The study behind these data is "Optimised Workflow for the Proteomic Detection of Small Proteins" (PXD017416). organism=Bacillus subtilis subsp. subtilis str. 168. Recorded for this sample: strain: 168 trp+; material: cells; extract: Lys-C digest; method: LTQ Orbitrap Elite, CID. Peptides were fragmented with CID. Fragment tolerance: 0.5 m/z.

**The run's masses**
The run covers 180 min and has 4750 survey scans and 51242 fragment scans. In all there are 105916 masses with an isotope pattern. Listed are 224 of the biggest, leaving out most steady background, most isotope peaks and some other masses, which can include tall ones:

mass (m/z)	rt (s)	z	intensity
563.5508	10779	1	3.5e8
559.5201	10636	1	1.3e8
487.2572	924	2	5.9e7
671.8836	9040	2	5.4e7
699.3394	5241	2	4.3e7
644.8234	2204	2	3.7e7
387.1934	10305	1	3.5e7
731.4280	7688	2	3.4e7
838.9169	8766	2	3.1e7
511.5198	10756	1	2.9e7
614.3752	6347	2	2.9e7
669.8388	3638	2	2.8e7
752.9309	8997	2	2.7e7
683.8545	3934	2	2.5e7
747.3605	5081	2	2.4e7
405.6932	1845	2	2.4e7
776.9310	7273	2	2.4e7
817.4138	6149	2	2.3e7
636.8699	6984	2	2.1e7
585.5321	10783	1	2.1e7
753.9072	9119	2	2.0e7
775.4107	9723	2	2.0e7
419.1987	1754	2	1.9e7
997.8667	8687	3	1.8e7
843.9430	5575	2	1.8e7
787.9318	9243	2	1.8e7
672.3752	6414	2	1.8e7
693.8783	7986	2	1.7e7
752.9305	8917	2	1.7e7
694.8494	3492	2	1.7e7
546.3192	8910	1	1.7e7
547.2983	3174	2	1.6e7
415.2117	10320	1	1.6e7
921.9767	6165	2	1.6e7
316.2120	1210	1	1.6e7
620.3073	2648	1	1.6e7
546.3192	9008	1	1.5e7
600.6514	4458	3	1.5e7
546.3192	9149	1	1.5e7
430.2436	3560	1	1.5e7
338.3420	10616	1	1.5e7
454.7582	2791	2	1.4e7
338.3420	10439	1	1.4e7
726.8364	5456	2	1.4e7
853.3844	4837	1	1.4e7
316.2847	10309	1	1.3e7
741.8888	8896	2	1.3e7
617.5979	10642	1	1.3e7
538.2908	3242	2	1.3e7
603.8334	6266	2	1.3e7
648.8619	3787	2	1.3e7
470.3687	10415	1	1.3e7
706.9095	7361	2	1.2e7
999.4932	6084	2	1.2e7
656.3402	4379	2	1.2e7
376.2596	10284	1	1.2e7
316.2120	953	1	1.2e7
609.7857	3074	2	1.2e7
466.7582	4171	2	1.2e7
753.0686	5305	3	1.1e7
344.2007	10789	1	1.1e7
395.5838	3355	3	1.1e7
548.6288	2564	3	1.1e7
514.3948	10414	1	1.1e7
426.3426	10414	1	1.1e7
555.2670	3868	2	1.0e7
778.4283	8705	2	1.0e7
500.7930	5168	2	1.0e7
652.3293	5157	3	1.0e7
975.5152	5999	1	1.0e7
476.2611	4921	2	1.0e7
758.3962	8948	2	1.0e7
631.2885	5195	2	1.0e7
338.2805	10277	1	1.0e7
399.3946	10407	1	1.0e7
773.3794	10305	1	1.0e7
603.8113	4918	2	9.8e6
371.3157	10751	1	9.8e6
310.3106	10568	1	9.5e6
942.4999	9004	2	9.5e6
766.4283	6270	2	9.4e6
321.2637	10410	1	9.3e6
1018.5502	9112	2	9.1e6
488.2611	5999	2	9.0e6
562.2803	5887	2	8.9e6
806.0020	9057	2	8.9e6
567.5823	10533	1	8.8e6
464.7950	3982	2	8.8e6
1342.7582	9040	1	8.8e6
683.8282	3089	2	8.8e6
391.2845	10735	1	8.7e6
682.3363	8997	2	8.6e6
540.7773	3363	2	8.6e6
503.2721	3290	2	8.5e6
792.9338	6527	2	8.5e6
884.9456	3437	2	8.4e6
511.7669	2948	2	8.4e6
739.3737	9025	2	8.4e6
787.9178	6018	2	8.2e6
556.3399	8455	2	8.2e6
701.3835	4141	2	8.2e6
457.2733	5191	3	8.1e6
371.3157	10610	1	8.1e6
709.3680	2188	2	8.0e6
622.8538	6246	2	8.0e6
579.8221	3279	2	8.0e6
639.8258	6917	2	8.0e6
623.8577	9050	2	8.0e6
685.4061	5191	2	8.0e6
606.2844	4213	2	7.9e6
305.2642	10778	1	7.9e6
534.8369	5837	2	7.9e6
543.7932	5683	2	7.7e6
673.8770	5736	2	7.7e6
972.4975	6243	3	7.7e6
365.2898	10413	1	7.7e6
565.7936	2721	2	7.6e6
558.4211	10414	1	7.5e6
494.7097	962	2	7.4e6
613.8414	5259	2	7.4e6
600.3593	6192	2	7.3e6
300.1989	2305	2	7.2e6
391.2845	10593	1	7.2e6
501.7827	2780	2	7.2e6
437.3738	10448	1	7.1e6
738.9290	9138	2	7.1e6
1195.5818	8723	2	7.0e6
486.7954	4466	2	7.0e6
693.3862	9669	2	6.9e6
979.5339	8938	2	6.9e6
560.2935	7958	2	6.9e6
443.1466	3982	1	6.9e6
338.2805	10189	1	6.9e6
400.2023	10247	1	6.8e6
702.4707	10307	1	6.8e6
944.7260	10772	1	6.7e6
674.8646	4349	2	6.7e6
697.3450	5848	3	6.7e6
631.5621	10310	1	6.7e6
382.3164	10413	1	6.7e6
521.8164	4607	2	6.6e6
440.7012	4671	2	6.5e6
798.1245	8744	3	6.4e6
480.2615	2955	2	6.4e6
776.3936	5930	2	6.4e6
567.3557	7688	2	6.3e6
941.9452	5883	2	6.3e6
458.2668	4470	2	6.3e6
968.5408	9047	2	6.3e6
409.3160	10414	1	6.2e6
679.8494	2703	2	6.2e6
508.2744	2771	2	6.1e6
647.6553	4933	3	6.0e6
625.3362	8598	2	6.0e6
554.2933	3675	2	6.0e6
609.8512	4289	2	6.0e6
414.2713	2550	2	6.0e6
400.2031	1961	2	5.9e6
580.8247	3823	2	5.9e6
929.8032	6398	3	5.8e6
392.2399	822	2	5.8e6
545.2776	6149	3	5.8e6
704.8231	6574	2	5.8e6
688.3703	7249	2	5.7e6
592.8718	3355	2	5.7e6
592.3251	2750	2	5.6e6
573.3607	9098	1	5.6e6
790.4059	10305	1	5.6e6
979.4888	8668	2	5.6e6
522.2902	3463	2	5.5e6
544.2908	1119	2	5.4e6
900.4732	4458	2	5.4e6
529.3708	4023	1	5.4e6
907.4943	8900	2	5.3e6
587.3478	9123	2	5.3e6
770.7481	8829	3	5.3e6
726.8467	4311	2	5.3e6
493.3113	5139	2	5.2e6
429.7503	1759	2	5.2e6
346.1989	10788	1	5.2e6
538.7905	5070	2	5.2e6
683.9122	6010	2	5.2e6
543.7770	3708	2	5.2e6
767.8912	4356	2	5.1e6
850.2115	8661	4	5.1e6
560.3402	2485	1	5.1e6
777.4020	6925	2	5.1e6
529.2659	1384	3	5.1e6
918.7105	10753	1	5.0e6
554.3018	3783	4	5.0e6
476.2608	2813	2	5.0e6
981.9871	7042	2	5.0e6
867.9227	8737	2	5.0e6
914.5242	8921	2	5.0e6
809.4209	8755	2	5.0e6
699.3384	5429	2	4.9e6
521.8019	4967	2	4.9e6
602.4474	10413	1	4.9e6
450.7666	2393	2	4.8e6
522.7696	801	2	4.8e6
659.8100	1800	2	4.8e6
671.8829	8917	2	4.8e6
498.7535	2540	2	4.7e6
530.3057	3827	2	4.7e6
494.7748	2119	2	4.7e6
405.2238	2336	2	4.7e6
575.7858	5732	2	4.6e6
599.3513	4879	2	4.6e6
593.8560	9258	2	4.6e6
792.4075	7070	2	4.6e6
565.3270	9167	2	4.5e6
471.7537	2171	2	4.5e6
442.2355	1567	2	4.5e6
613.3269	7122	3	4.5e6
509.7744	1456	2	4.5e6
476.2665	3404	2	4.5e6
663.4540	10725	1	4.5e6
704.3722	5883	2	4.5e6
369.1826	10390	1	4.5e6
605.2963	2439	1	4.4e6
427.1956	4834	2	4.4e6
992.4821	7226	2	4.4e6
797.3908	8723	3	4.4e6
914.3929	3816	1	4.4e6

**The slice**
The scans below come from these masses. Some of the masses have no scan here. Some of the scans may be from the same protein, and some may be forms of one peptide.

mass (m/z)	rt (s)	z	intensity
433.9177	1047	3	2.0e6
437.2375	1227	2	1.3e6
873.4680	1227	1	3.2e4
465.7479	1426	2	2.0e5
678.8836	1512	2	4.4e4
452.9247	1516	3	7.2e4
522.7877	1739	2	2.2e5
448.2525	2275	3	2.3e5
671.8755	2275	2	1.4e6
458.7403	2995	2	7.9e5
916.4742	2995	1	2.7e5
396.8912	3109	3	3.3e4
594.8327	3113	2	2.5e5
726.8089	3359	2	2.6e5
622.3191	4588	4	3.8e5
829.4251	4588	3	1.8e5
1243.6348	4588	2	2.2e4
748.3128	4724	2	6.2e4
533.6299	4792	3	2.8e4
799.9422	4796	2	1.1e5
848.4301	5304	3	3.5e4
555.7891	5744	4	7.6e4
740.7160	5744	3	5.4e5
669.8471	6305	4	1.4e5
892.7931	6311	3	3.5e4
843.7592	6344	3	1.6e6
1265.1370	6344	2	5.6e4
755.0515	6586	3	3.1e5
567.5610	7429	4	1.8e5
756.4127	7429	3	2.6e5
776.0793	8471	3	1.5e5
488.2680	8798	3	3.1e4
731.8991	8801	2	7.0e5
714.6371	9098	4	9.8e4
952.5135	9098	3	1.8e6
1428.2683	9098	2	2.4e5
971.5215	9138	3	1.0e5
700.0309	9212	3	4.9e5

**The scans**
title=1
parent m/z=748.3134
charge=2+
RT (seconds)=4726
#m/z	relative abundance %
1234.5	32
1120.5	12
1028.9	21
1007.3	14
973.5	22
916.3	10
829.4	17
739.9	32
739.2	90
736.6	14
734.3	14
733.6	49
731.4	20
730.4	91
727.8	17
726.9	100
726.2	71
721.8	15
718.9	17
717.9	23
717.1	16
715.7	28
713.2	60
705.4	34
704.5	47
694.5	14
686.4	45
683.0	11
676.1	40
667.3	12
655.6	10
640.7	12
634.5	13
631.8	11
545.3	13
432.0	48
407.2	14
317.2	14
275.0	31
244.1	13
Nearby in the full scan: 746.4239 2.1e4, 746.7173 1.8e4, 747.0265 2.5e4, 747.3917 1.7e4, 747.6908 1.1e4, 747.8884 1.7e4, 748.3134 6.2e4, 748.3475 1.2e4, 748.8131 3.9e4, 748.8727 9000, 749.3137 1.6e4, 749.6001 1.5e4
Labelled peaks: 244.1 (y2), 407.2 (y3), 631.8 (y11-H2O^2), 640.7 (y11^2), 667.3 (b6), 676.1 (y12^2), 739.2 (p-H2O^2), 829.4 (y7), 916.3 (y8), 973.5 (y9), 1120.5 (y10), 1234.5 (b11-H2O)
Call: [+43.0058]-TAC[+57.0215]FGSGDYSYPK - favoured

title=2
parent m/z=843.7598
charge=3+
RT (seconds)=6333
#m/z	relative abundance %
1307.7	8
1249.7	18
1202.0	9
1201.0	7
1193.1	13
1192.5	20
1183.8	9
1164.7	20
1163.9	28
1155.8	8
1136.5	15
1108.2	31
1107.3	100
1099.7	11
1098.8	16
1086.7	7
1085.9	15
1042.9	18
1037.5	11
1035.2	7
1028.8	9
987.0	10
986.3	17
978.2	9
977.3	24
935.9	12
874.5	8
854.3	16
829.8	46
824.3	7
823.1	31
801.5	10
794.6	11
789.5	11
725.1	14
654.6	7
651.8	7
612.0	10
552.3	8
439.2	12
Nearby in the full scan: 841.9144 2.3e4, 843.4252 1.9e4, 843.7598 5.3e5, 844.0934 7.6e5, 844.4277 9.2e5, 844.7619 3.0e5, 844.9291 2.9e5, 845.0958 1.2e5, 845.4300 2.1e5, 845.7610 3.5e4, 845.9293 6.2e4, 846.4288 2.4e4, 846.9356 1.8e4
Labelled peaks: 612.0 (b9^2), 654.6 (y11^2), 725.1 (b11^2), 789.5 (b12^2), 854.3 (b13^2), 935.9 (b14^2), 986.3 (b15^2), 1042.9 (b16^2), 1107.3 (b17^2), 1163.9 (b18^2), 1307.7 (y11)
Call: [+43.0058]-LYRSFRQEVPEEEYTIELGK - favoured

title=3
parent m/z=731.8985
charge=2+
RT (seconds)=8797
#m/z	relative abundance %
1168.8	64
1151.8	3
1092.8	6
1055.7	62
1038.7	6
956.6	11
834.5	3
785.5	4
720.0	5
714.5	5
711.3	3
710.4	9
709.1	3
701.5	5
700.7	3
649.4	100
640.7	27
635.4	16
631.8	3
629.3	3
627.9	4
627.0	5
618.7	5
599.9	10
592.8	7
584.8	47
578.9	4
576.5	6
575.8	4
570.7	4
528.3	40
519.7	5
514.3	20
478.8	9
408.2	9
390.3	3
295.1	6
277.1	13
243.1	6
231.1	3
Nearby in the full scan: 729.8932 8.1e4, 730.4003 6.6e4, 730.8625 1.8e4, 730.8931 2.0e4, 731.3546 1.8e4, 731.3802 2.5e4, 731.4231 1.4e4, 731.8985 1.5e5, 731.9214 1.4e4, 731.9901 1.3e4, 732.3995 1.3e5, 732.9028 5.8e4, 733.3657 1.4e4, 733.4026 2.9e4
Labelled peaks: 277.1 (y2-H2O), 295.1 (y2), 390.3 (y3-H2O), 408.2 (y3), 478.8 (b8^2), 528.3 (b9^2), 584.8 (b10^2), 629.3 (b6), 649.4 (b11^2), 785.5 (b7), 834.5 (y6), 956.6 (b8), 1038.7 (b9-NH3), 1055.7 (b9), 1151.8 (b10-NH3), 1168.8 (b10)
Call: DVLETARK[+43.0058]VLEF - probable

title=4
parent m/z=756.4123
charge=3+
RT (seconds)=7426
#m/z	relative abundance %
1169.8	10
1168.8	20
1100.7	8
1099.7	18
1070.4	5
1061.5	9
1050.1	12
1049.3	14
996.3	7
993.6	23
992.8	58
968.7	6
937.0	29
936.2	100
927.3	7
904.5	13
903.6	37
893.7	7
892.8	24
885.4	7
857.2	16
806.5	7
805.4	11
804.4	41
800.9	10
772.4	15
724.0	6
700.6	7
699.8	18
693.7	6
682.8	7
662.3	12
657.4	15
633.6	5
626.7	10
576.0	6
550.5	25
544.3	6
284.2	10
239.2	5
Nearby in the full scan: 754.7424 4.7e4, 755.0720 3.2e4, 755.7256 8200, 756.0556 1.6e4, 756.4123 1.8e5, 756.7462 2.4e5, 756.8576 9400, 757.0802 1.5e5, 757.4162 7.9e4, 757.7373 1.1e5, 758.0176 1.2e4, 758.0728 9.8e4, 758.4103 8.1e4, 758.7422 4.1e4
Labelled peaks: 284.2 (b3), 544.3 (y4), 550.5 (y9^2), 576.0 (b11-H2O^2), 633.6 (b12^2), 657.4 (y5), 662.3 (y17^3), 699.8 (y18^3), 804.4 (y6), 805.4 (y6 M+1), 857.2 (y14^2), 892.8 (y15^2), 903.6 (y7), 904.5 (y7 M+1), 936.2 (y16^2), 992.8 (y17^2), 1049.3 (y18^2), 1061.5 (b19^2), 1099.7 (y9), 1100.7 (y9 M+1), 1168.8 (b11), 1169.8 (b11 M+1)
Call: GLLISAIRDNDPVVFLEHMK - secure

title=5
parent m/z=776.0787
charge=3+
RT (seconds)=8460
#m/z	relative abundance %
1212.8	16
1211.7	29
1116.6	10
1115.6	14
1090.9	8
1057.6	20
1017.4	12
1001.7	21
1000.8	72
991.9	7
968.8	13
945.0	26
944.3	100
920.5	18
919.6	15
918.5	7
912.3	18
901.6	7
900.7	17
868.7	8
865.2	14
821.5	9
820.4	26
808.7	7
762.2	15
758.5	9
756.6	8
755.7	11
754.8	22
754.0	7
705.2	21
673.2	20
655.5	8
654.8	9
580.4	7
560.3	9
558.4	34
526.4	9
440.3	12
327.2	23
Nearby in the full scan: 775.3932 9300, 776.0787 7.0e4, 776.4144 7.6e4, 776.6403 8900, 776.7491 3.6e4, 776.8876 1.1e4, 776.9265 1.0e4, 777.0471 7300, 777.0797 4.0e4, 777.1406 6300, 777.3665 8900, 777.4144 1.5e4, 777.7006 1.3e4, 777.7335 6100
Labelled peaks: 327.2 (b3), 440.3 (b4), 558.4 (y9^2), 560.3 (y4), 580.4 (b6-H2O), 654.8 (b12^2), 673.2 (y11^2 or y5), 705.2 (y18^3), 754.0 (b14^2), 808.7 (y13^2), 820.4 (y6), 821.5 (y6 M+1), 865.2 (y14^2), 900.7 (y15^2), 919.6 (y7), 944.3 (y16^2), 1000.8 (y17^2), 1017.4 (b18^2), 1090.9 (b19^2), 1115.6 (y9), 1116.6 (y9 M+1), 1211.7 (b11), 1212.8 (b11 M+1)
Call: [+43.0058]-GLLISAIRDNDPVVFLEHM[+15.9949]K - probable

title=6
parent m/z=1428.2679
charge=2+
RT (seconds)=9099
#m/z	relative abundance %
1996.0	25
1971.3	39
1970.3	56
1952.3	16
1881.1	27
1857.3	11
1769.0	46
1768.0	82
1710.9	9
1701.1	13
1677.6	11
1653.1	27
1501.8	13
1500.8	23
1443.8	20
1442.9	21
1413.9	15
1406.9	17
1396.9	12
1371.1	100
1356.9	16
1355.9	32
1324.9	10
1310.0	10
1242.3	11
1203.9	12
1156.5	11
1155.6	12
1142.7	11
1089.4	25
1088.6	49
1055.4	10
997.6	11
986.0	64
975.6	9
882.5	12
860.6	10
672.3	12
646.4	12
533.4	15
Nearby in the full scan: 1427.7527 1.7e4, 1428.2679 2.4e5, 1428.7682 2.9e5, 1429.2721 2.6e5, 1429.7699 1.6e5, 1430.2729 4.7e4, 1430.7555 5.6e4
Labelled peaks: 533.4 (y5), 646.4 (y6), 672.3 (b7), 860.6 (y8), 975.6 (y9), 986.0 (y18^2), 1088.6 (y10), 1089.4 (y10 M+1), 1155.6 (b11), 1156.5 (b11 M+1), 1203.9 (y11), 1242.3 (y23^2), 1355.9 (b13), 1356.9 (b13 M+1), 1371.1 (y26^2), 1396.9 (y13-NH3), 1413.9 (y13), 1442.9 (b14), 1443.8 (b14 M+1), 1500.8 (y14), 1501.8 (y14 M+1), 1653.1 (b16), 1701.1 (y16), 1768.0 (b17), 1769.0 (b17 M+1), 1857.3 (y17), 1881.1 (b18), 1952.3 (y18-H2O), 1970.3 (y18), 1971.3 (y18 M+1), 1996.0 (b19)
Call: DGISAEVVDLRTVSPLDIDTIIASVEK - secure

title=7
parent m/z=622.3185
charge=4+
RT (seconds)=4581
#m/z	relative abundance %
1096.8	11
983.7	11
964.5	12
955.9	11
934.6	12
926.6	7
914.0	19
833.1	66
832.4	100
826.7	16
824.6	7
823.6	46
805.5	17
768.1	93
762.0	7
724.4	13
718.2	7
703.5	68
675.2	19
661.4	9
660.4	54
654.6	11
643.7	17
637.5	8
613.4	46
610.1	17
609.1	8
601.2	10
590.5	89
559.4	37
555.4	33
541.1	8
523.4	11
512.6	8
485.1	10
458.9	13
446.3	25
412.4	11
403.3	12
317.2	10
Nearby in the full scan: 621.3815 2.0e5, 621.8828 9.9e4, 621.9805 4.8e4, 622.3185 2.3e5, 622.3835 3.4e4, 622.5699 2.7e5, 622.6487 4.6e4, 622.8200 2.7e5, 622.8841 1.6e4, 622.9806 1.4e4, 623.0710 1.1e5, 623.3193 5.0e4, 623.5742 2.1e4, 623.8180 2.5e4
Labelled peaks: 317.2 (y3), 412.4 (b6^2 or y7^2), 446.3 (y4), 512.6 (b12^3), 555.4 (b13^3), 559.4 (y5), 590.5 (b9^2), 643.7 (b15^3), 654.6 (y11^2), 660.4 (y6), 661.4 (y6 M+1), 703.5 (b11^2), 724.4 (b17^3), 762.0 (b18^3), 768.1 (b12^2), 805.5 (b6-H2O or y7-H2O), 832.4 (y14^2 or b13^2), 914.0 (b14^2), 934.6 (b7-NH3 or y8-H2O), 964.5 (b15^2), 1096.8 (y18-H2O^2)
Call: LYRSFRQEVPEEEYTIELGK - secure

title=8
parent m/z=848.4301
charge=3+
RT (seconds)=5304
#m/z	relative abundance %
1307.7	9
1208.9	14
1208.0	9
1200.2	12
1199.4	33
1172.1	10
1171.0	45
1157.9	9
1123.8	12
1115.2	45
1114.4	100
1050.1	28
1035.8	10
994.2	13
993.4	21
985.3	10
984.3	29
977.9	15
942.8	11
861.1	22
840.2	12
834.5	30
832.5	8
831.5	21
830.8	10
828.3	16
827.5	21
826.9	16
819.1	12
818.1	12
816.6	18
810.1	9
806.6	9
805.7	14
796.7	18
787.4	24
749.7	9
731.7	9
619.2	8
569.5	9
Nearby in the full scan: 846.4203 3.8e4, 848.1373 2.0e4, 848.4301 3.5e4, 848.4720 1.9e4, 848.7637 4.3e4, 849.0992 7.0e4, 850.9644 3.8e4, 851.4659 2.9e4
Relative to scan 7, the neutral mass is about 57.02 Da heavier. Shifted by that mass, divided by the ion's charge: that scan's b9^2 to 619.2, b12^2 to 796.7, b14^2 to 942.8, b15^2 to 993.4.
Labelled peaks: 569.5 (b8^2), 619.2 (b9^2), 796.7 (b12^2), 861.1 (b13^2), 942.8 (b14^2), 984.3 (y16^2 or b15-H2O^2), 993.4 (b15^2), 1114.4 (b17^2), 1171.0 (b18^2), 1199.4 (b19^2), 1307.7 (y11)
Call: [+57.0215]-LYRSFRQEVPEEEYTIELGK - favoured

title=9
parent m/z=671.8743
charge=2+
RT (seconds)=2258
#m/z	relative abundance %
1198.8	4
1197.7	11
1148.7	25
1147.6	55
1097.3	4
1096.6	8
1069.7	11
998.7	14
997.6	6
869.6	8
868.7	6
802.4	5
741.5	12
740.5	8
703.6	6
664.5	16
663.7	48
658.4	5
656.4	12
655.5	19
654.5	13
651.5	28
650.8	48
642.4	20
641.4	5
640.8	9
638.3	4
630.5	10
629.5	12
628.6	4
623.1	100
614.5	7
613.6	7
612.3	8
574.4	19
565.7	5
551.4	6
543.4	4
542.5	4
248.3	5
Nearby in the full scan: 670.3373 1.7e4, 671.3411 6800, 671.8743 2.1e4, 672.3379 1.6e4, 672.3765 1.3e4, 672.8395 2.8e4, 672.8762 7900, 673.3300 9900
Labelled peaks: 542.5 (b5), 641.4 (b6), 663.7 (p-NH3^2), 740.5 (b7), 868.7 (b8), 997.6 (b9)
Call: [+43.0058]-TGRAIVVQEAQK - uncertain

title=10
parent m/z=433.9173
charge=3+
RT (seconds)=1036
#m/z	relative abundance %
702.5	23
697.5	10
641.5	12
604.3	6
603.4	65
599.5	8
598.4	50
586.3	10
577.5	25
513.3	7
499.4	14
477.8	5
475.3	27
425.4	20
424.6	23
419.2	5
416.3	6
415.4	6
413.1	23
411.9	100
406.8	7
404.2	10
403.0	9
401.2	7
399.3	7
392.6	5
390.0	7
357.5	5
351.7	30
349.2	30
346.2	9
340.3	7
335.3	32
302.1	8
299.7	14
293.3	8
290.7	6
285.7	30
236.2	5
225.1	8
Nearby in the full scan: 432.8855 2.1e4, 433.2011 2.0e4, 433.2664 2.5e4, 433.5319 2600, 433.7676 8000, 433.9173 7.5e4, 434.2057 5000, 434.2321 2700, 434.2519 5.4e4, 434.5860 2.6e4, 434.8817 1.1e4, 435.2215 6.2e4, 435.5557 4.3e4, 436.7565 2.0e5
Labelled peaks: 290.7 (b6-H2O^2), 299.7 (b6^2), 340.3 (b7-H2O^2), 346.2 (y3), 349.2 (b7^2), 351.7 (y6^2), 401.2 (y7^2), 475.3 (y4), 477.8 (b9^2), 499.4 (b5), 513.3 (b10^2), 577.5 (b11^2), 586.3 (y5-NH3), 598.4 (b6), 599.5 (b6 M+1), 603.4 (y5), 604.3 (y5 M+1), 697.5 (b7), 702.5 (y6)
Call: TGRAIVVQEAQK - secure

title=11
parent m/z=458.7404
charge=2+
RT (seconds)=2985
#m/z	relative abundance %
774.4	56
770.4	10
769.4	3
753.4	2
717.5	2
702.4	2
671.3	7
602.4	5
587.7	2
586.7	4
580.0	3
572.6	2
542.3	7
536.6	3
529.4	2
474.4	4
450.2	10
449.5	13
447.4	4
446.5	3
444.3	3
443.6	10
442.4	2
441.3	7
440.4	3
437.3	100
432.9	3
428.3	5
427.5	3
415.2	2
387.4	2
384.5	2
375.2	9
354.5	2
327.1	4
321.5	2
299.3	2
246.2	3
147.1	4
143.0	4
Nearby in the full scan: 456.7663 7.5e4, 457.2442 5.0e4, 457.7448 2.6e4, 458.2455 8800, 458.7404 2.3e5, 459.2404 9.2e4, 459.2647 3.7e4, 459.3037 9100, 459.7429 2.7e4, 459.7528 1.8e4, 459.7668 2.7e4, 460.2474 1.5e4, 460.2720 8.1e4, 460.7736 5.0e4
Labelled peaks: 143.0 (b1), 147.1 (y1), 246.2 (y2), 375.2 (y3), 449.5 (p-H2O^2), 474.4 (y4), 542.3 (b5), 602.4 (y5), 671.3 (b6), 717.5 (y6), 770.4 (b7), 774.4 (y7)
Call: [+43.0058]-VGDQVEVK - probable

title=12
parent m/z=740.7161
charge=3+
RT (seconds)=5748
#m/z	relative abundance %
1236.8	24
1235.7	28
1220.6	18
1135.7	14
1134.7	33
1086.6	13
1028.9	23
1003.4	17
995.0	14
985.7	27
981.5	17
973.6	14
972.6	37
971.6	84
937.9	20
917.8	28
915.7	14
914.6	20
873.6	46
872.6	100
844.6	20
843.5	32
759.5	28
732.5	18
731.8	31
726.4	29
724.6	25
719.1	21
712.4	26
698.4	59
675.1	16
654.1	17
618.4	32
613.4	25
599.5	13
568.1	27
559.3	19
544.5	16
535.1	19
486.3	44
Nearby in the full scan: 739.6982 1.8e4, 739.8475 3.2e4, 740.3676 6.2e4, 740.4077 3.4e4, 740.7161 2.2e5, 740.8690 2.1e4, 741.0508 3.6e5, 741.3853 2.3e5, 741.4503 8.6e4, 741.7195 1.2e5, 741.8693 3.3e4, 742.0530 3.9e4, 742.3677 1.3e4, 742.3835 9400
Labelled peaks: 486.3 (y9^2), 535.1 (b10-H2O^2), 559.3 (b5), 568.1 (y10^2), 613.4 (y5), 618.4 (y11^2), 654.1 (b12^2), 675.1 (y12^2), 712.4 (y6), 731.8 (y13^2), 759.5 (b7), 843.5 (y7), 872.6 (b8), 873.6 (b8 M+1), 914.6 (y8), 915.7 (y8 M+1), 937.9 (b17^2), 971.6 (y9), 972.6 (y9 M+1), 985.7 (b9), 1086.6 (b10), 1134.7 (y10), 1135.7 (y10 M+1), 1235.7 (y11), 1236.8 (y11 M+1)
Call: REGTDLSIITYGAMVHESLK - secure

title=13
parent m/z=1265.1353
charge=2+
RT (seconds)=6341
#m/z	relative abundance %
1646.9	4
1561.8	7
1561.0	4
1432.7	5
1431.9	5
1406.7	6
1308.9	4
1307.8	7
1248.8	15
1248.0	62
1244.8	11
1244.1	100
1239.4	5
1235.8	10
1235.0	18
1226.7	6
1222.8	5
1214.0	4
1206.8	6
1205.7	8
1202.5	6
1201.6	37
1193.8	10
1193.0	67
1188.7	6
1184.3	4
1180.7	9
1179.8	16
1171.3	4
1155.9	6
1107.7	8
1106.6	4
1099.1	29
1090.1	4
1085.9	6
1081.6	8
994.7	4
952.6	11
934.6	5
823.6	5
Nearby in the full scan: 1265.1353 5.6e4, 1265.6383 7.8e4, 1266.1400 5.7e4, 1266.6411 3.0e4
Labelled peaks: 823.6 (y7), 934.6 (y8-H2O), 952.6 (y8), 994.7 (b7), 1081.6 (y9), 1106.6 (b8-NH3), 1205.7 (b9-NH3), 1206.8 (b9-NH3 M+1), 1222.8 (b9), 1307.8 (y11), 1308.9 (y11 M+1), 1406.7 (y12), 1431.9 (b11-NH3), 1432.7 (b11-NH3 M+1), 1561.0 (b12-NH3), 1646.9 (y14-NH3)
Call: [+43.0058]-LYRSFRQEVPEEEYTIELGK - outside chance

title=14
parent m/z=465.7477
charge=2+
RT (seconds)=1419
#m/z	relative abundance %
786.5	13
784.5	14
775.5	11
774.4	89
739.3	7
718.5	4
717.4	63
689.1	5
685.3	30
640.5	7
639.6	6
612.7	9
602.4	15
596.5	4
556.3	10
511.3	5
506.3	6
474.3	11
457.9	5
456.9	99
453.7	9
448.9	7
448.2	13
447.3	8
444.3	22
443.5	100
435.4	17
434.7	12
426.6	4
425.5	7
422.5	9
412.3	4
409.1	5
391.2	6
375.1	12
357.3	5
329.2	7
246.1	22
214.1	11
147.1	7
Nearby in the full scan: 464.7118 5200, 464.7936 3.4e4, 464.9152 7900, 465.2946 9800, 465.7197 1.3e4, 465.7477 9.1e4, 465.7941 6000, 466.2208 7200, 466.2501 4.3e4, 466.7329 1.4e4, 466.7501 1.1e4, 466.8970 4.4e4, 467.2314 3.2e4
Compared with scan 11, this peptide measures about 14.01 Da heavier. Recurring here: scan 11's y1, y2, y3, y4, y5, y6 and y7. Moved by the same mass: that scan's b5 to 556.3, b6 to 685.3, b7 to 784.5.
Labelled peaks: 147.1 (y1), 214.1 (b2), 246.1 (y2), 329.2 (b3), 357.3 (y3-H2O), 375.1 (y3), 456.9 (p-H2O^2), 474.3 (y4), 556.3 (b5), 602.4 (y5), 685.3 (b6), 717.4 (y6), 718.5 (y6 M+1), 774.4 (y7), 775.5 (y7 M+1), 784.5 (b7)
Call: [+57.0215]-VGDQVEVK - probable

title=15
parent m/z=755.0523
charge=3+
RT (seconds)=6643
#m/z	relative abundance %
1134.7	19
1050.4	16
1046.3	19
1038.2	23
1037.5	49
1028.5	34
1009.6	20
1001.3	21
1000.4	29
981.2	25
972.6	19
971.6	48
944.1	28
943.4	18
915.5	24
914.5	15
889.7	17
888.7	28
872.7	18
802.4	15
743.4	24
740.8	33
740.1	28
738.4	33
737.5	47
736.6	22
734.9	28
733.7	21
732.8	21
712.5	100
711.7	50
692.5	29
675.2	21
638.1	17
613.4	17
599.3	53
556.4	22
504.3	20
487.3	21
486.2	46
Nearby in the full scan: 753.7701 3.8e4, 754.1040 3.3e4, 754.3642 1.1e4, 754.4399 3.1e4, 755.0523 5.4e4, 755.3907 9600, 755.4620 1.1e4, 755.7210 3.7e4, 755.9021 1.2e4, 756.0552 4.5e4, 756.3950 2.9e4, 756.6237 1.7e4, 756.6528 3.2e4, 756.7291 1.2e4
Labelled peaks: 486.2 (y9^2), 556.4 (b10-H2O^2), 613.4 (y5), 638.1 (b11-H2O^2), 675.2 (y12^2 or b12^2), 712.5 (y6), 802.4 (b7), 914.5 (y8), 915.5 (b8), 971.6 (y9), 972.6 (y9 M+1), 1028.5 (b9), 1134.7 (y10)
Call: [+43.0058]-REGTDLSIITYGAMVHESLK - outside chance

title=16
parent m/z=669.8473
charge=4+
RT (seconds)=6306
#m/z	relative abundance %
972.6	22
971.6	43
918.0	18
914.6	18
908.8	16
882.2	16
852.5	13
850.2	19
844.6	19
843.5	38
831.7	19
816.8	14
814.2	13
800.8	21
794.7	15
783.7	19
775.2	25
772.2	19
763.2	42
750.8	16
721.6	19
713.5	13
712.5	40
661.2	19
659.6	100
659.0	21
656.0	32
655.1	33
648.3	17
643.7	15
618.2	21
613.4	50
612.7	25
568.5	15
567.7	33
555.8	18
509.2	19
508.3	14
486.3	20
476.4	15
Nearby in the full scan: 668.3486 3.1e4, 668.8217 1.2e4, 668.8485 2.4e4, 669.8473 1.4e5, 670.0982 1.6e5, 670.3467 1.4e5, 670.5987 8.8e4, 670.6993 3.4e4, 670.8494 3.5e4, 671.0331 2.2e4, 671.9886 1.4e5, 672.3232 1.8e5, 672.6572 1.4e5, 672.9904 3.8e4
Compared with scan 12, the neutral mass is about 456.23 Da heavier. Recurring here: scan 12's y6, y7, y8, y9 and y9^2. Shifted by that mass, divided by the ion's charge: scan 12's b12^2 to 882.2 (b16^2 here).
Labelled peaks: 476.4 (y4), 486.3 (y9^2), 508.3 (b9^2), 613.4 (y5 or b5), 712.5 (y6), 713.5 (y6 M+1), 721.6 (b13^2), 772.2 (b14^2), 775.2 (y14^2), 831.7 (y15^2), 843.5 (y7), 844.6 (y7 M+1), 882.2 (b16^2), 914.6 (y8), 971.6 (y9), 972.6 (y9 M+1)
Call: [+43.0058]-ADVKREGTDLSIITYGAMVHESLK - favoured / ADVK[+43.0058]REGTDLSIITYGAMVHESLK - outside chance

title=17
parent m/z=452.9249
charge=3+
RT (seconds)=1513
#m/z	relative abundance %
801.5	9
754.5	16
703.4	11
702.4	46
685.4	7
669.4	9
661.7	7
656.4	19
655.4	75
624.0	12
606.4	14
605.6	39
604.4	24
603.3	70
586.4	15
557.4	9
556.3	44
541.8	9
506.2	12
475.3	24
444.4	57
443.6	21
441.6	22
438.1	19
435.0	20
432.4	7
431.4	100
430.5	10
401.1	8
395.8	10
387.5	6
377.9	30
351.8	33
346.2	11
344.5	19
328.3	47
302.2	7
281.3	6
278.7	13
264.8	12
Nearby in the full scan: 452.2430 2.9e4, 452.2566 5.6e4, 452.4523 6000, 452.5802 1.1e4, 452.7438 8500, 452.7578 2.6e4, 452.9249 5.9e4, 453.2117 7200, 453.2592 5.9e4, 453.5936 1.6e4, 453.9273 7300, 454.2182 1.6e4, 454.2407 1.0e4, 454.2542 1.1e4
Against scan 10, the neutral mass is about 57.02 Da heavier. Shared peaks include that scan's y3, y4, y5, y6, y6^2 and y7^2. Moved by the same mass, divided by the ion's charge: scan 10's b5 to 556.3, b6 to 655.4, b6^2 to 328.3, b7 to 754.5, b7^2 to 377.9.
Labelled peaks: 278.7 (b5^2), 302.2 (y5^2), 328.3 (b6^2), 346.2 (y3), 351.8 (y6^2), 377.9 (b7^2), 401.1 (y7^2), 475.3 (y4), 506.2 (b9^2), 541.8 (b10^2), 556.3 (b5), 557.4 (b5 M+1), 603.3 (y5), 604.4 (y5 M+1), 655.4 (b6), 656.4 (b6 M+1), 685.4 (y6-NH3), 702.4 (y6), 703.4 (y6 M+1), 754.5 (b7), 801.5 (y7)
Call: [+57.0215]-TGRAIVVQEAQK - uncertain

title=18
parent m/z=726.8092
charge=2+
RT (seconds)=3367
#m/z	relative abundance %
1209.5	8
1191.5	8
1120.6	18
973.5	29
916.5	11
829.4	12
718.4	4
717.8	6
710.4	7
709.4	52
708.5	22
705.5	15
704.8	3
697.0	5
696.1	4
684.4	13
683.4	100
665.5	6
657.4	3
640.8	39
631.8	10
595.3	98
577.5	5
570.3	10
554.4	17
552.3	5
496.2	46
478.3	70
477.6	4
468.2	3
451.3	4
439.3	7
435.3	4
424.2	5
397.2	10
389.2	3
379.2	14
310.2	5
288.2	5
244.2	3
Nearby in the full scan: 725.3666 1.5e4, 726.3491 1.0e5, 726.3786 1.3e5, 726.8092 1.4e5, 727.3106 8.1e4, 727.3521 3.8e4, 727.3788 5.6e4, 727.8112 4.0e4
Labelled peaks: 244.2 (y2), 478.3 (y9-H2O^2), 631.8 (y11-H2O^2), 640.8 (y11^2), 657.4 (y5), 829.4 (y7), 916.5 (y8), 973.5 (y9), 1120.6 (y10), 1191.5 (b11-H2O), 1209.5 (b11)
Call: TAC[+57.0215]FGSGDYSYPK - secure

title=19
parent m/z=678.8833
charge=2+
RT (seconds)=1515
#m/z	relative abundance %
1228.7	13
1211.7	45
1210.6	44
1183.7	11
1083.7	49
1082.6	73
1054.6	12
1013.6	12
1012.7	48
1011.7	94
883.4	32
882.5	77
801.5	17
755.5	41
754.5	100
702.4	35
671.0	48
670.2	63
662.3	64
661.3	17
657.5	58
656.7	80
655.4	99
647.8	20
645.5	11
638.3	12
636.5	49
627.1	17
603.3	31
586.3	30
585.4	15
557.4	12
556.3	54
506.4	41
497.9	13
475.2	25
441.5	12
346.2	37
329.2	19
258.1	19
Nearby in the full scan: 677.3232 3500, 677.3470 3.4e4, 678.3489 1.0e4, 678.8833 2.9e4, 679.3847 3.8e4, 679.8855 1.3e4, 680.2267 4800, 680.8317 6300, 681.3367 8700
Labelled peaks: 258.1 (y2-NH3), 329.2 (y3-NH3), 346.2 (y3), 475.2 (y4), 506.4 (b9^2), 556.3 (b5), 557.4 (b5 M+1), 585.4 (y5-H2O), 586.3 (y5-NH3), 603.3 (y5), 638.3 (b6-NH3), 655.4 (b6), 670.2 (p-H2O^2), 702.4 (y6), 754.5 (b7), 755.5 (b7 M+1), 801.5 (y7), 882.5 (b8), 883.4 (b8 M+1), 1011.7 (b9), 1012.7 (b9 M+1), 1054.6 (a10), 1082.6 (b10), 1083.7 (b10 M+1), 1210.6 (b11)
Call: [+57.0215]-TGRAIVVQEAQK - uncertain

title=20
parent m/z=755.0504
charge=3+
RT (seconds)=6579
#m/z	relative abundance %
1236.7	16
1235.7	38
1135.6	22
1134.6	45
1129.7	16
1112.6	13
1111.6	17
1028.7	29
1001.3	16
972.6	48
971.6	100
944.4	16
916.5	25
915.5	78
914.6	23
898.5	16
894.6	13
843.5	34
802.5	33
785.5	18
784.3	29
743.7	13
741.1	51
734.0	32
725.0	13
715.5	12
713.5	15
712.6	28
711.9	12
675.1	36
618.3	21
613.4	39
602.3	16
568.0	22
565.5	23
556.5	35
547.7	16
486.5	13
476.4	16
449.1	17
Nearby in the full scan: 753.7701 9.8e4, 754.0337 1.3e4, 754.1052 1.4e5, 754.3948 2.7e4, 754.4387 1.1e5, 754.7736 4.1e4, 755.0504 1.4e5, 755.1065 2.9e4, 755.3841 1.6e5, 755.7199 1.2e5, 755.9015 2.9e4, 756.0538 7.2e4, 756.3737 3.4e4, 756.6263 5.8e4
Relative to scan 12, this peptide measures about 43.00 Da heavier. The peaks in common include that scan's y8, y9, y9^2, y10, y10^2, y11, y11^2 and y12^2. Moved by the same mass: scan 12's b5 to 602.3, b7 to 802.5, b8 to 915.5, b9 to 1028.7, b10 to 1129.7.
Labelled peaks: 476.4 (y4), 486.5 (y9^2), 556.5 (b10-H2O^2), 565.5 (b10^2), 568.0 (y10^2), 602.3 (b5), 613.4 (y5), 618.3 (y11^2), 675.1 (y12^2), 712.6 (y6), 713.5 (y6 M+1), 715.5 (b6), 784.3 (b7-H2O), 785.5 (b7-H2O M+1), 802.5 (b7), 843.5 (y7), 894.6 (b16^2), 898.5 (b8-NH3), 914.6 (y8), 915.5 (b8), 916.5 (b8 M+1), 971.6 (y9), 972.6 (y9 M+1), 1028.7 (b9), 1111.6 (b10-H2O), 1112.6 (b10-H2O M+1), 1129.7 (b10), 1134.6 (y10), 1135.6 (y10 M+1), 1235.7 (y11), 1236.7 (y11 M+1)
Call: [+43.0058]-REGTDLSIITYGAMVHESLK - favoured

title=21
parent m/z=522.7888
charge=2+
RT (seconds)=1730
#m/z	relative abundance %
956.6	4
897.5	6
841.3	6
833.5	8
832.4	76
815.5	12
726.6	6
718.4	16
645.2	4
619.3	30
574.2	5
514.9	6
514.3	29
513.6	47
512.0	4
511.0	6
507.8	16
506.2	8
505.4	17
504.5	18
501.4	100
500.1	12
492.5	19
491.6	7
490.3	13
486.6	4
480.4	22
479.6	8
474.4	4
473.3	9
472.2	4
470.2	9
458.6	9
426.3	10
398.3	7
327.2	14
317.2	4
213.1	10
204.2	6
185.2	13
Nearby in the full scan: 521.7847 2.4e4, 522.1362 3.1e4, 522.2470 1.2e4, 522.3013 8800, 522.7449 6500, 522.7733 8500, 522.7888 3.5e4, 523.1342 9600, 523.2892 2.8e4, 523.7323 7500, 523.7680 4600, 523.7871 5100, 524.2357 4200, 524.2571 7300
Labelled peaks: 185.2 (a2), 204.2 (y2), 213.1 (b2), 327.2 (b3), 398.3 (a4), 426.3 (b4), 472.2 (y4-H2O), 473.3 (y4-NH3 or y8^2), 490.3 (y4), 513.6 (p-H2O^2), 619.3 (y5), 718.4 (y6), 726.6 (b6), 815.5 (y7-NH3), 832.4 (y7), 833.5 (y7 M+1)
Call: VINVEK[+43.0058]DGK - probable

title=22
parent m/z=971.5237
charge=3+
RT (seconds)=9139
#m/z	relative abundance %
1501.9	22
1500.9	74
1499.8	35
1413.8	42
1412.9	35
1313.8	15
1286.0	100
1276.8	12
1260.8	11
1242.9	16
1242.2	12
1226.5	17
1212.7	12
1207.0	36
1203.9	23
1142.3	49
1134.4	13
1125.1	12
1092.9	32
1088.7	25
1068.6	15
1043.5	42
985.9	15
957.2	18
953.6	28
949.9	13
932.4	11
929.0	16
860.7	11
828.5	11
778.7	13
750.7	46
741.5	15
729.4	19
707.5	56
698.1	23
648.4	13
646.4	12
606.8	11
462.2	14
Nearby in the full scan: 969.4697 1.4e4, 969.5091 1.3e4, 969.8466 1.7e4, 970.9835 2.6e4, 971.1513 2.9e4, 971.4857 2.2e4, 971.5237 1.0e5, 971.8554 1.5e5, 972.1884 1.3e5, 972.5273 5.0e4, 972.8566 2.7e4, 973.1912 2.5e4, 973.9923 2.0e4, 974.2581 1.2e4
Labelled peaks: 462.2 (y4), 606.8 (b11^2), 646.4 (y6), 698.1 (b13-H2O^2), 707.5 (y13^2), 729.4 (b7), 741.5 (y7-H2O or b14-H2O^2), 750.7 (b14^2), 828.5 (b8), 860.7 (y8), 929.0 (y17^2), 985.9 (y18^2), 1043.5 (y19^2), 1068.6 (b20-H2O^2), 1088.7 (y10), 1092.9 (y20^2), 1125.1 (b21-H2O^2), 1134.4 (b21^2), 1142.3 (y21^2), 1203.9 (y11), 1207.0 (y22^2), 1212.7 (b11), 1226.5 (b23^2), 1242.2 (y23^2), 1260.8 (b24-H2O^2), 1276.8 (y24-H2O^2), 1286.0 (y24^2), 1313.8 (b12), 1412.9 (b13), 1413.8 (y13), 1499.8 (b14), 1500.9 (y14), 1501.9 (y14 M+1)
Call: [+57.0215]-DGISAEVVDLRTVSPLDIDTIIASVEK - uncertain / D[+57.0215]GISAEVVDLRTVSPLDIDTIIASVEK - outside chance

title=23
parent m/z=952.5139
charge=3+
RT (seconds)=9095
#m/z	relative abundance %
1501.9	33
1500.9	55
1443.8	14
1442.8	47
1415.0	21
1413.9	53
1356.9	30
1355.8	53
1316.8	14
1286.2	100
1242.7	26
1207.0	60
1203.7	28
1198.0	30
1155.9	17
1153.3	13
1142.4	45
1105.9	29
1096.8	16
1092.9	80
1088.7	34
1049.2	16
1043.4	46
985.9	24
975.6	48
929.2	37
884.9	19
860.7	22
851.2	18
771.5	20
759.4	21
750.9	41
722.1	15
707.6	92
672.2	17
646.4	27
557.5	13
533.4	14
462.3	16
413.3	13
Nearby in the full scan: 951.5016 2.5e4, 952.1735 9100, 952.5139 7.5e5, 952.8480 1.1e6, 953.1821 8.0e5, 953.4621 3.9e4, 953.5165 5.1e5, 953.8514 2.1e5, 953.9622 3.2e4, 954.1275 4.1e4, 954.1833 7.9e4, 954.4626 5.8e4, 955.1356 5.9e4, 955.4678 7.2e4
Same neutral mass as scan 6, in a different charge state and at about the same time. Recurring here: scan 6's y6, y8, y9, y10, y11, y13, y14 and y18^2.
Labelled peaks: 462.3 (y4), 533.4 (y5), 646.4 (y6), 707.6 (y13^2), 722.1 (b14^2), 750.9 (y14^2), 759.4 (y7), 771.5 (b8), 851.2 (y16^2), 860.7 (y8), 884.9 (b17^2), 929.2 (y17^2), 975.6 (y9), 985.9 (y18^2), 1043.4 (y19^2), 1049.2 (b20^2), 1088.7 (y10), 1092.9 (y20^2), 1096.8 (b21-H2O^2), 1105.9 (b21^2), 1142.4 (y21^2), 1153.3 (b22-H2O^2), 1198.0 (b23^2 or y22-H2O^2), 1203.7 (y11), 1207.0 (y22^2), 1286.2 (y24^2), 1316.8 (y12), 1355.8 (b13), 1356.9 (b13 M+1), 1413.9 (y13), 1415.0 (y13 M+1), 1442.8 (b14), 1443.8 (b14 M+1), 1500.9 (y14), 1501.9 (y14 M+1)
Call: DGISAEVVDLRTVSPLDIDTIIASVEK - secure

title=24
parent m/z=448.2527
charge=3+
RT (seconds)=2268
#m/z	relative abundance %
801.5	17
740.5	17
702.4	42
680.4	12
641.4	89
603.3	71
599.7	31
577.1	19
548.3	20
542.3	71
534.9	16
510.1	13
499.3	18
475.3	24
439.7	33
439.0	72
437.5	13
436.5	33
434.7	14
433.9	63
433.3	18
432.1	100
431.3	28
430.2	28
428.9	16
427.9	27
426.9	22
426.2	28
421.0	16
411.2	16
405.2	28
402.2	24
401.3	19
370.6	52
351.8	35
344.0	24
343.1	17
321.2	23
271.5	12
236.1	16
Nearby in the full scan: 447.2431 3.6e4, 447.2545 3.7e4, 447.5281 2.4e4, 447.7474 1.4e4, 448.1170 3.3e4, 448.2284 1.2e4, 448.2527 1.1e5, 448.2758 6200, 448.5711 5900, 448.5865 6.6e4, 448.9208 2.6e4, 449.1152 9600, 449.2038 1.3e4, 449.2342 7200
Relative to scan 10, this peptide measures about 43.01 Da heavier. The peaks in common include that scan's y4, y5, y6 and y6^2. Shifted by that mass, divided by the ion's charge: that scan's b5 to 542.3, b6 to 641.4, b6^2 to 321.2, b7 to 740.5, b7^2 to 370.6.
Labelled peaks: 321.2 (b6^2), 351.8 (y6^2), 370.6 (b7^2), 401.3 (y7^2 or a4), 411.2 (b4-H2O), 434.7 (b8^2), 475.3 (y4), 499.3 (b9^2), 534.9 (b10^2), 542.3 (b5), 599.7 (y11^2), 603.3 (y5), 641.4 (b6), 702.4 (y6), 740.5 (b7), 801.5 (y7)
Call: [+43.0058]-TGRAIVVQEAQK - favoured

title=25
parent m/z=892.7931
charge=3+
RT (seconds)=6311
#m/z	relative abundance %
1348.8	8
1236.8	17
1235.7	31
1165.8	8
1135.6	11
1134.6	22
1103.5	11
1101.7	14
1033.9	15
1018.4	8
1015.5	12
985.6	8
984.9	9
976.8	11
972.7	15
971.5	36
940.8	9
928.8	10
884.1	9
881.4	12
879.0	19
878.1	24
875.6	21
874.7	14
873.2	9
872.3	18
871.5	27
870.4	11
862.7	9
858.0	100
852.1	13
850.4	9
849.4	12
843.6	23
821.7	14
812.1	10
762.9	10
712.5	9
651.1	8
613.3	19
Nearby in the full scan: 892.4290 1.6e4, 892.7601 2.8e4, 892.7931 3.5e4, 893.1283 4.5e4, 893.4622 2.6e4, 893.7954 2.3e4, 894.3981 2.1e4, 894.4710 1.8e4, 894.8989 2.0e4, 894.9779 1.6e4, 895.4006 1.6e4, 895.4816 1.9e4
Labelled peaks: 613.3 (y5 or b5), 712.5 (y6), 843.6 (y7), 971.5 (y9), 972.7 (y9 M+1), 1015.5 (b9), 1134.6 (y10), 1135.6 (y10 M+1), 1165.8 (b21^2 or y21-H2O^2), 1235.7 (y11), 1236.8 (y11 M+1), 1348.8 (y12)
Call: [+43.0058]-ADVKREGTDLSIITYGAMVHESLK - outside chance / ADVK[+43.0058]REGTDLSIITYGAMVHESLK - outside chance

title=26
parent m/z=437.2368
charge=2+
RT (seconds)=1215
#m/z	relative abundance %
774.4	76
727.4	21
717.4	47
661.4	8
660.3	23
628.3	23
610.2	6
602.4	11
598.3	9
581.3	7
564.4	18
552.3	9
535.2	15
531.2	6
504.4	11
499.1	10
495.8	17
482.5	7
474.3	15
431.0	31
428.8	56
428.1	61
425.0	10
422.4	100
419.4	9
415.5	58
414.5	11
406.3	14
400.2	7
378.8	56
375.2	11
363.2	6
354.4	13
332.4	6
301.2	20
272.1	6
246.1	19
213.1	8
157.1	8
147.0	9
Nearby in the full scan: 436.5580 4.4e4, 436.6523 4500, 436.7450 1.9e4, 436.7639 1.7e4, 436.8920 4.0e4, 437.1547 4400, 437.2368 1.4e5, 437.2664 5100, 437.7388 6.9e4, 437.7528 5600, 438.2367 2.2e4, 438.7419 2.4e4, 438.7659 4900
Relative to scan 14, this peptide measures about 57.02 Da lighter. Shared peaks include that scan's y1, y2, y3, y4, y5, y6 and y7. Moved by the same mass: scan 14's b2 to 157.1, b3 to 272.1, b5 to 499.1, b6 to 628.3, b7 to 727.4.
Labelled peaks: 147.0 (y1), 157.1 (b2), 246.1 (y2), 272.1 (b3), 375.2 (y3), 378.8 (y7-H2O^2), 400.2 (b4), 428.1 (p-H2O^2), 474.3 (y4), 499.1 (b5), 602.4 (y5), 610.2 (b6-H2O), 628.3 (b6), 717.4 (y6), 727.4 (b7), 774.4 (y7)
Call: VGDQVEVK - secure

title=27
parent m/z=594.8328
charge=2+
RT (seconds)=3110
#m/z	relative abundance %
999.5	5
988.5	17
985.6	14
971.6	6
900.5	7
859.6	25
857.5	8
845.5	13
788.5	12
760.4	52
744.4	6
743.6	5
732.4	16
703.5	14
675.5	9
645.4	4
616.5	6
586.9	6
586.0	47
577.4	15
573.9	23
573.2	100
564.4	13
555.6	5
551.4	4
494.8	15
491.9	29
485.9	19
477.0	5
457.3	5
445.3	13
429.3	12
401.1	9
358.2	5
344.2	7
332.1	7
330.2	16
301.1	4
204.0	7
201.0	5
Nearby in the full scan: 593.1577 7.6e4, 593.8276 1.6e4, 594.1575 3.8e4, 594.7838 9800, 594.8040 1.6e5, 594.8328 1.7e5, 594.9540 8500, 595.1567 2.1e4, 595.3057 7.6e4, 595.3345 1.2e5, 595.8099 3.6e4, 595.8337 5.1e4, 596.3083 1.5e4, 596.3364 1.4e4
Labelled peaks: 201.0 (b2), 204.0 (y2), 330.2 (b3), 332.1 (y3), 429.3 (b4), 445.3 (y4), 485.9 (y9-H2O^2), 494.8 (y9^2), 551.4 (y10^2), 573.2 (b6), 586.0 (p-H2O^2), 616.5 (y5), 703.5 (y6), 743.6 (y7-NH3), 744.4 (b7), 760.4 (y7), 857.5 (b8), 859.6 (y8), 971.6 (y9-NH3), 985.6 (b9), 988.5 (y9)
Call: SIEVGSK[+43.0058]LQGK - probable

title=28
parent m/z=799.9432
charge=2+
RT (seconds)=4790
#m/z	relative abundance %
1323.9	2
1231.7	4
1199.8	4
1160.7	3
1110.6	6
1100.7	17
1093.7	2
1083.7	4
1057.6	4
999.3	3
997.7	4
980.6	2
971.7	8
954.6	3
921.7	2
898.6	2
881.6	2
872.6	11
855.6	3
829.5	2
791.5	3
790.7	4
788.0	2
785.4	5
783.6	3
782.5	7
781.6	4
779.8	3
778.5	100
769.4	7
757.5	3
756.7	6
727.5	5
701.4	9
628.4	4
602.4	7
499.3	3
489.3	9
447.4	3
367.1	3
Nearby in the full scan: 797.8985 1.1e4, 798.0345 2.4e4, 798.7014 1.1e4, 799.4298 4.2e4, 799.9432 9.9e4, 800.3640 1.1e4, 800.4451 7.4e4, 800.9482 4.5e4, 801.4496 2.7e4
Relative to scan 26, this peptide measures about 725.41 Da heavier. The peaks in common include scan 26's b5, b6 and b7. Moved by the same mass: that scan's b3 to 997.7 (b9 here), y1 to 872.6 (y7 here), y2 to 971.7 (y8 here), y3 to 1100.7 (y9 here), y4 to 1199.8 (y10 here).
Labelled peaks: 489.3 (y4), 499.3 (b5), 602.4 (y5), 628.4 (b6), 701.4 (y6), 727.5 (b7), 855.6 (y7-NH3), 872.6 (y7), 881.6 (b8-NH3), 898.6 (b8), 954.6 (y8-NH3), 971.7 (y8), 980.6 (b9-NH3), 997.7 (b9), 1083.7 (y9-NH3), 1093.7 (b10-NH3), 1100.7 (y9), 1110.6 (b10), 1199.8 (y10), 1323.9 (b12)
Call: VGDQVEVK[+43.0058]VINVEK - probable

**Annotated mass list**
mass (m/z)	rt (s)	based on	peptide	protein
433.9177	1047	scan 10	TGRAIVVQEAQK	pdhB
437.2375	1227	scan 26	VGDQVEVK	yabR
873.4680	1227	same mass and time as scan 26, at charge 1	VGDQVEVK	yabR
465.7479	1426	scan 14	[+57.0215]-VGDQVEVK	yabR
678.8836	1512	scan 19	[+57.0215]-TGRAIVVQEAQK (only a guess)	pdhB, if the peptide is right
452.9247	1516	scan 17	[+57.0215]-TGRAIVVQEAQK (uncertain)	pdhB, if the peptide is right
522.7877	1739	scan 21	VINVEK[+43.0058]DGK	yabR
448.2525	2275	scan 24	[+43.0058]-TGRAIVVQEAQK (uncertain)	pdhB, if the peptide is right
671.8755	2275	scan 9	[+43.0058]-TGRAIVVQEAQK (only a guess)	pdhB, if the peptide is right
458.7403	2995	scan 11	[+43.0058]-VGDQVEVK	yabR
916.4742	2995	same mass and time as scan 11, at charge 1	[+43.0058]-VGDQVEVK	yabR
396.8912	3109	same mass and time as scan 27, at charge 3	SIEVGSK[+43.0058]LQGK	yabR
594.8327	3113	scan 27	SIEVGSK[+43.0058]LQGK	yabR
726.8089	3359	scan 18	TAC[+57.0215]FGSGDYSYPK	ykuN
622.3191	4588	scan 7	LYRSFRQEVPEEEYTIELGK	pdhB
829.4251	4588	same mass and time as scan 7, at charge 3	LYRSFRQEVPEEEYTIELGK	pdhB
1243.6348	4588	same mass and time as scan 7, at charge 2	LYRSFRQEVPEEEYTIELGK	pdhB
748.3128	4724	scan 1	[+43.0058]-TAC[+57.0215]FGSGDYSYPK (uncertain)	ykuN, if the peptide is right
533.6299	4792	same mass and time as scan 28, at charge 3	VGDQVEVK[+43.0058]VINVEK	yabR
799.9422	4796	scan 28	VGDQVEVK[+43.0058]VINVEK	yabR
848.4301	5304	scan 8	[+57.0215]-LYRSFRQEVPEEEYTIELGK (uncertain)	pdhB, if the peptide is right
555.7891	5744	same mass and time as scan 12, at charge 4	REGTDLSIITYGAMVHESLK	pdhB
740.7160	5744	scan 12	REGTDLSIITYGAMVHESLK	pdhB
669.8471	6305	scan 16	[+43.0058]-ADVKREGTDLSIITYGAMVHESLK (uncertain)	pdhB, if the peptide is right
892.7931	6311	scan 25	[+43.0058]-ADVKREGTDLSIITYGAMVHESLK (only a guess)	pdhB, if the peptide is right
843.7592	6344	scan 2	[+43.0058]-LYRSFRQEVPEEEYTIELGK (uncertain)	pdhB, if the peptide is right
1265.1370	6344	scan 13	[+43.0058]-LYRSFRQEVPEEEYTIELGK (only a guess)	pdhB, if the peptide is right
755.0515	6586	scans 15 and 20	[+43.0058]-REGTDLSIITYGAMVHESLK (uncertain)	pdhB, if the peptide is right
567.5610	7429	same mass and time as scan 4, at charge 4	GLLISAIRDNDPVVFLEHMK	pdhB
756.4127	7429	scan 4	GLLISAIRDNDPVVFLEHMK	pdhB
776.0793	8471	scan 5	[+43.0058]-GLLISAIRDNDPVVFLEHM[+15.9949]K	pdhB
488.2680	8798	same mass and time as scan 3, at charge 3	DVLETARK[+43.0058]VLEF	pdhB
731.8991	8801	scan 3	DVLETARK[+43.0058]VLEF	pdhB
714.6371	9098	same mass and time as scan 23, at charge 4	DGISAEVVDLRTVSPLDIDTIIASVEK	pdhB
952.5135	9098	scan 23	DGISAEVVDLRTVSPLDIDTIIASVEK	pdhB
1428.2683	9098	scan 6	DGISAEVVDLRTVSPLDIDTIIASVEK	pdhB
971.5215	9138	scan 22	[+57.0215]-DGISAEVVDLRTVSPLDIDTIIASVEK (only a guess)	pdhB, if the peptide is right
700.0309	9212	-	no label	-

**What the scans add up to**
- Scans 3, 4, 5, 6, 7, 10, 12 and 23: 6 peptides of Pyruvate dehydrogenase E1 component subunit beta (pdhB, P21882). These scans cover residues 156-195, 200-219, 227-265 and 314-325 of its 325 residues. Scans 2, 8, 9, 13, 15, 16, 17, 19, 20, 22, 24 and 25 may belong here too.
- Scans 11, 14, 21, 26, 27 and 28: 4 peptides of Uncharacterized protein YabR (yabR, P37560). These scans cover residues 2-12 and 52-68 of its 128 residues.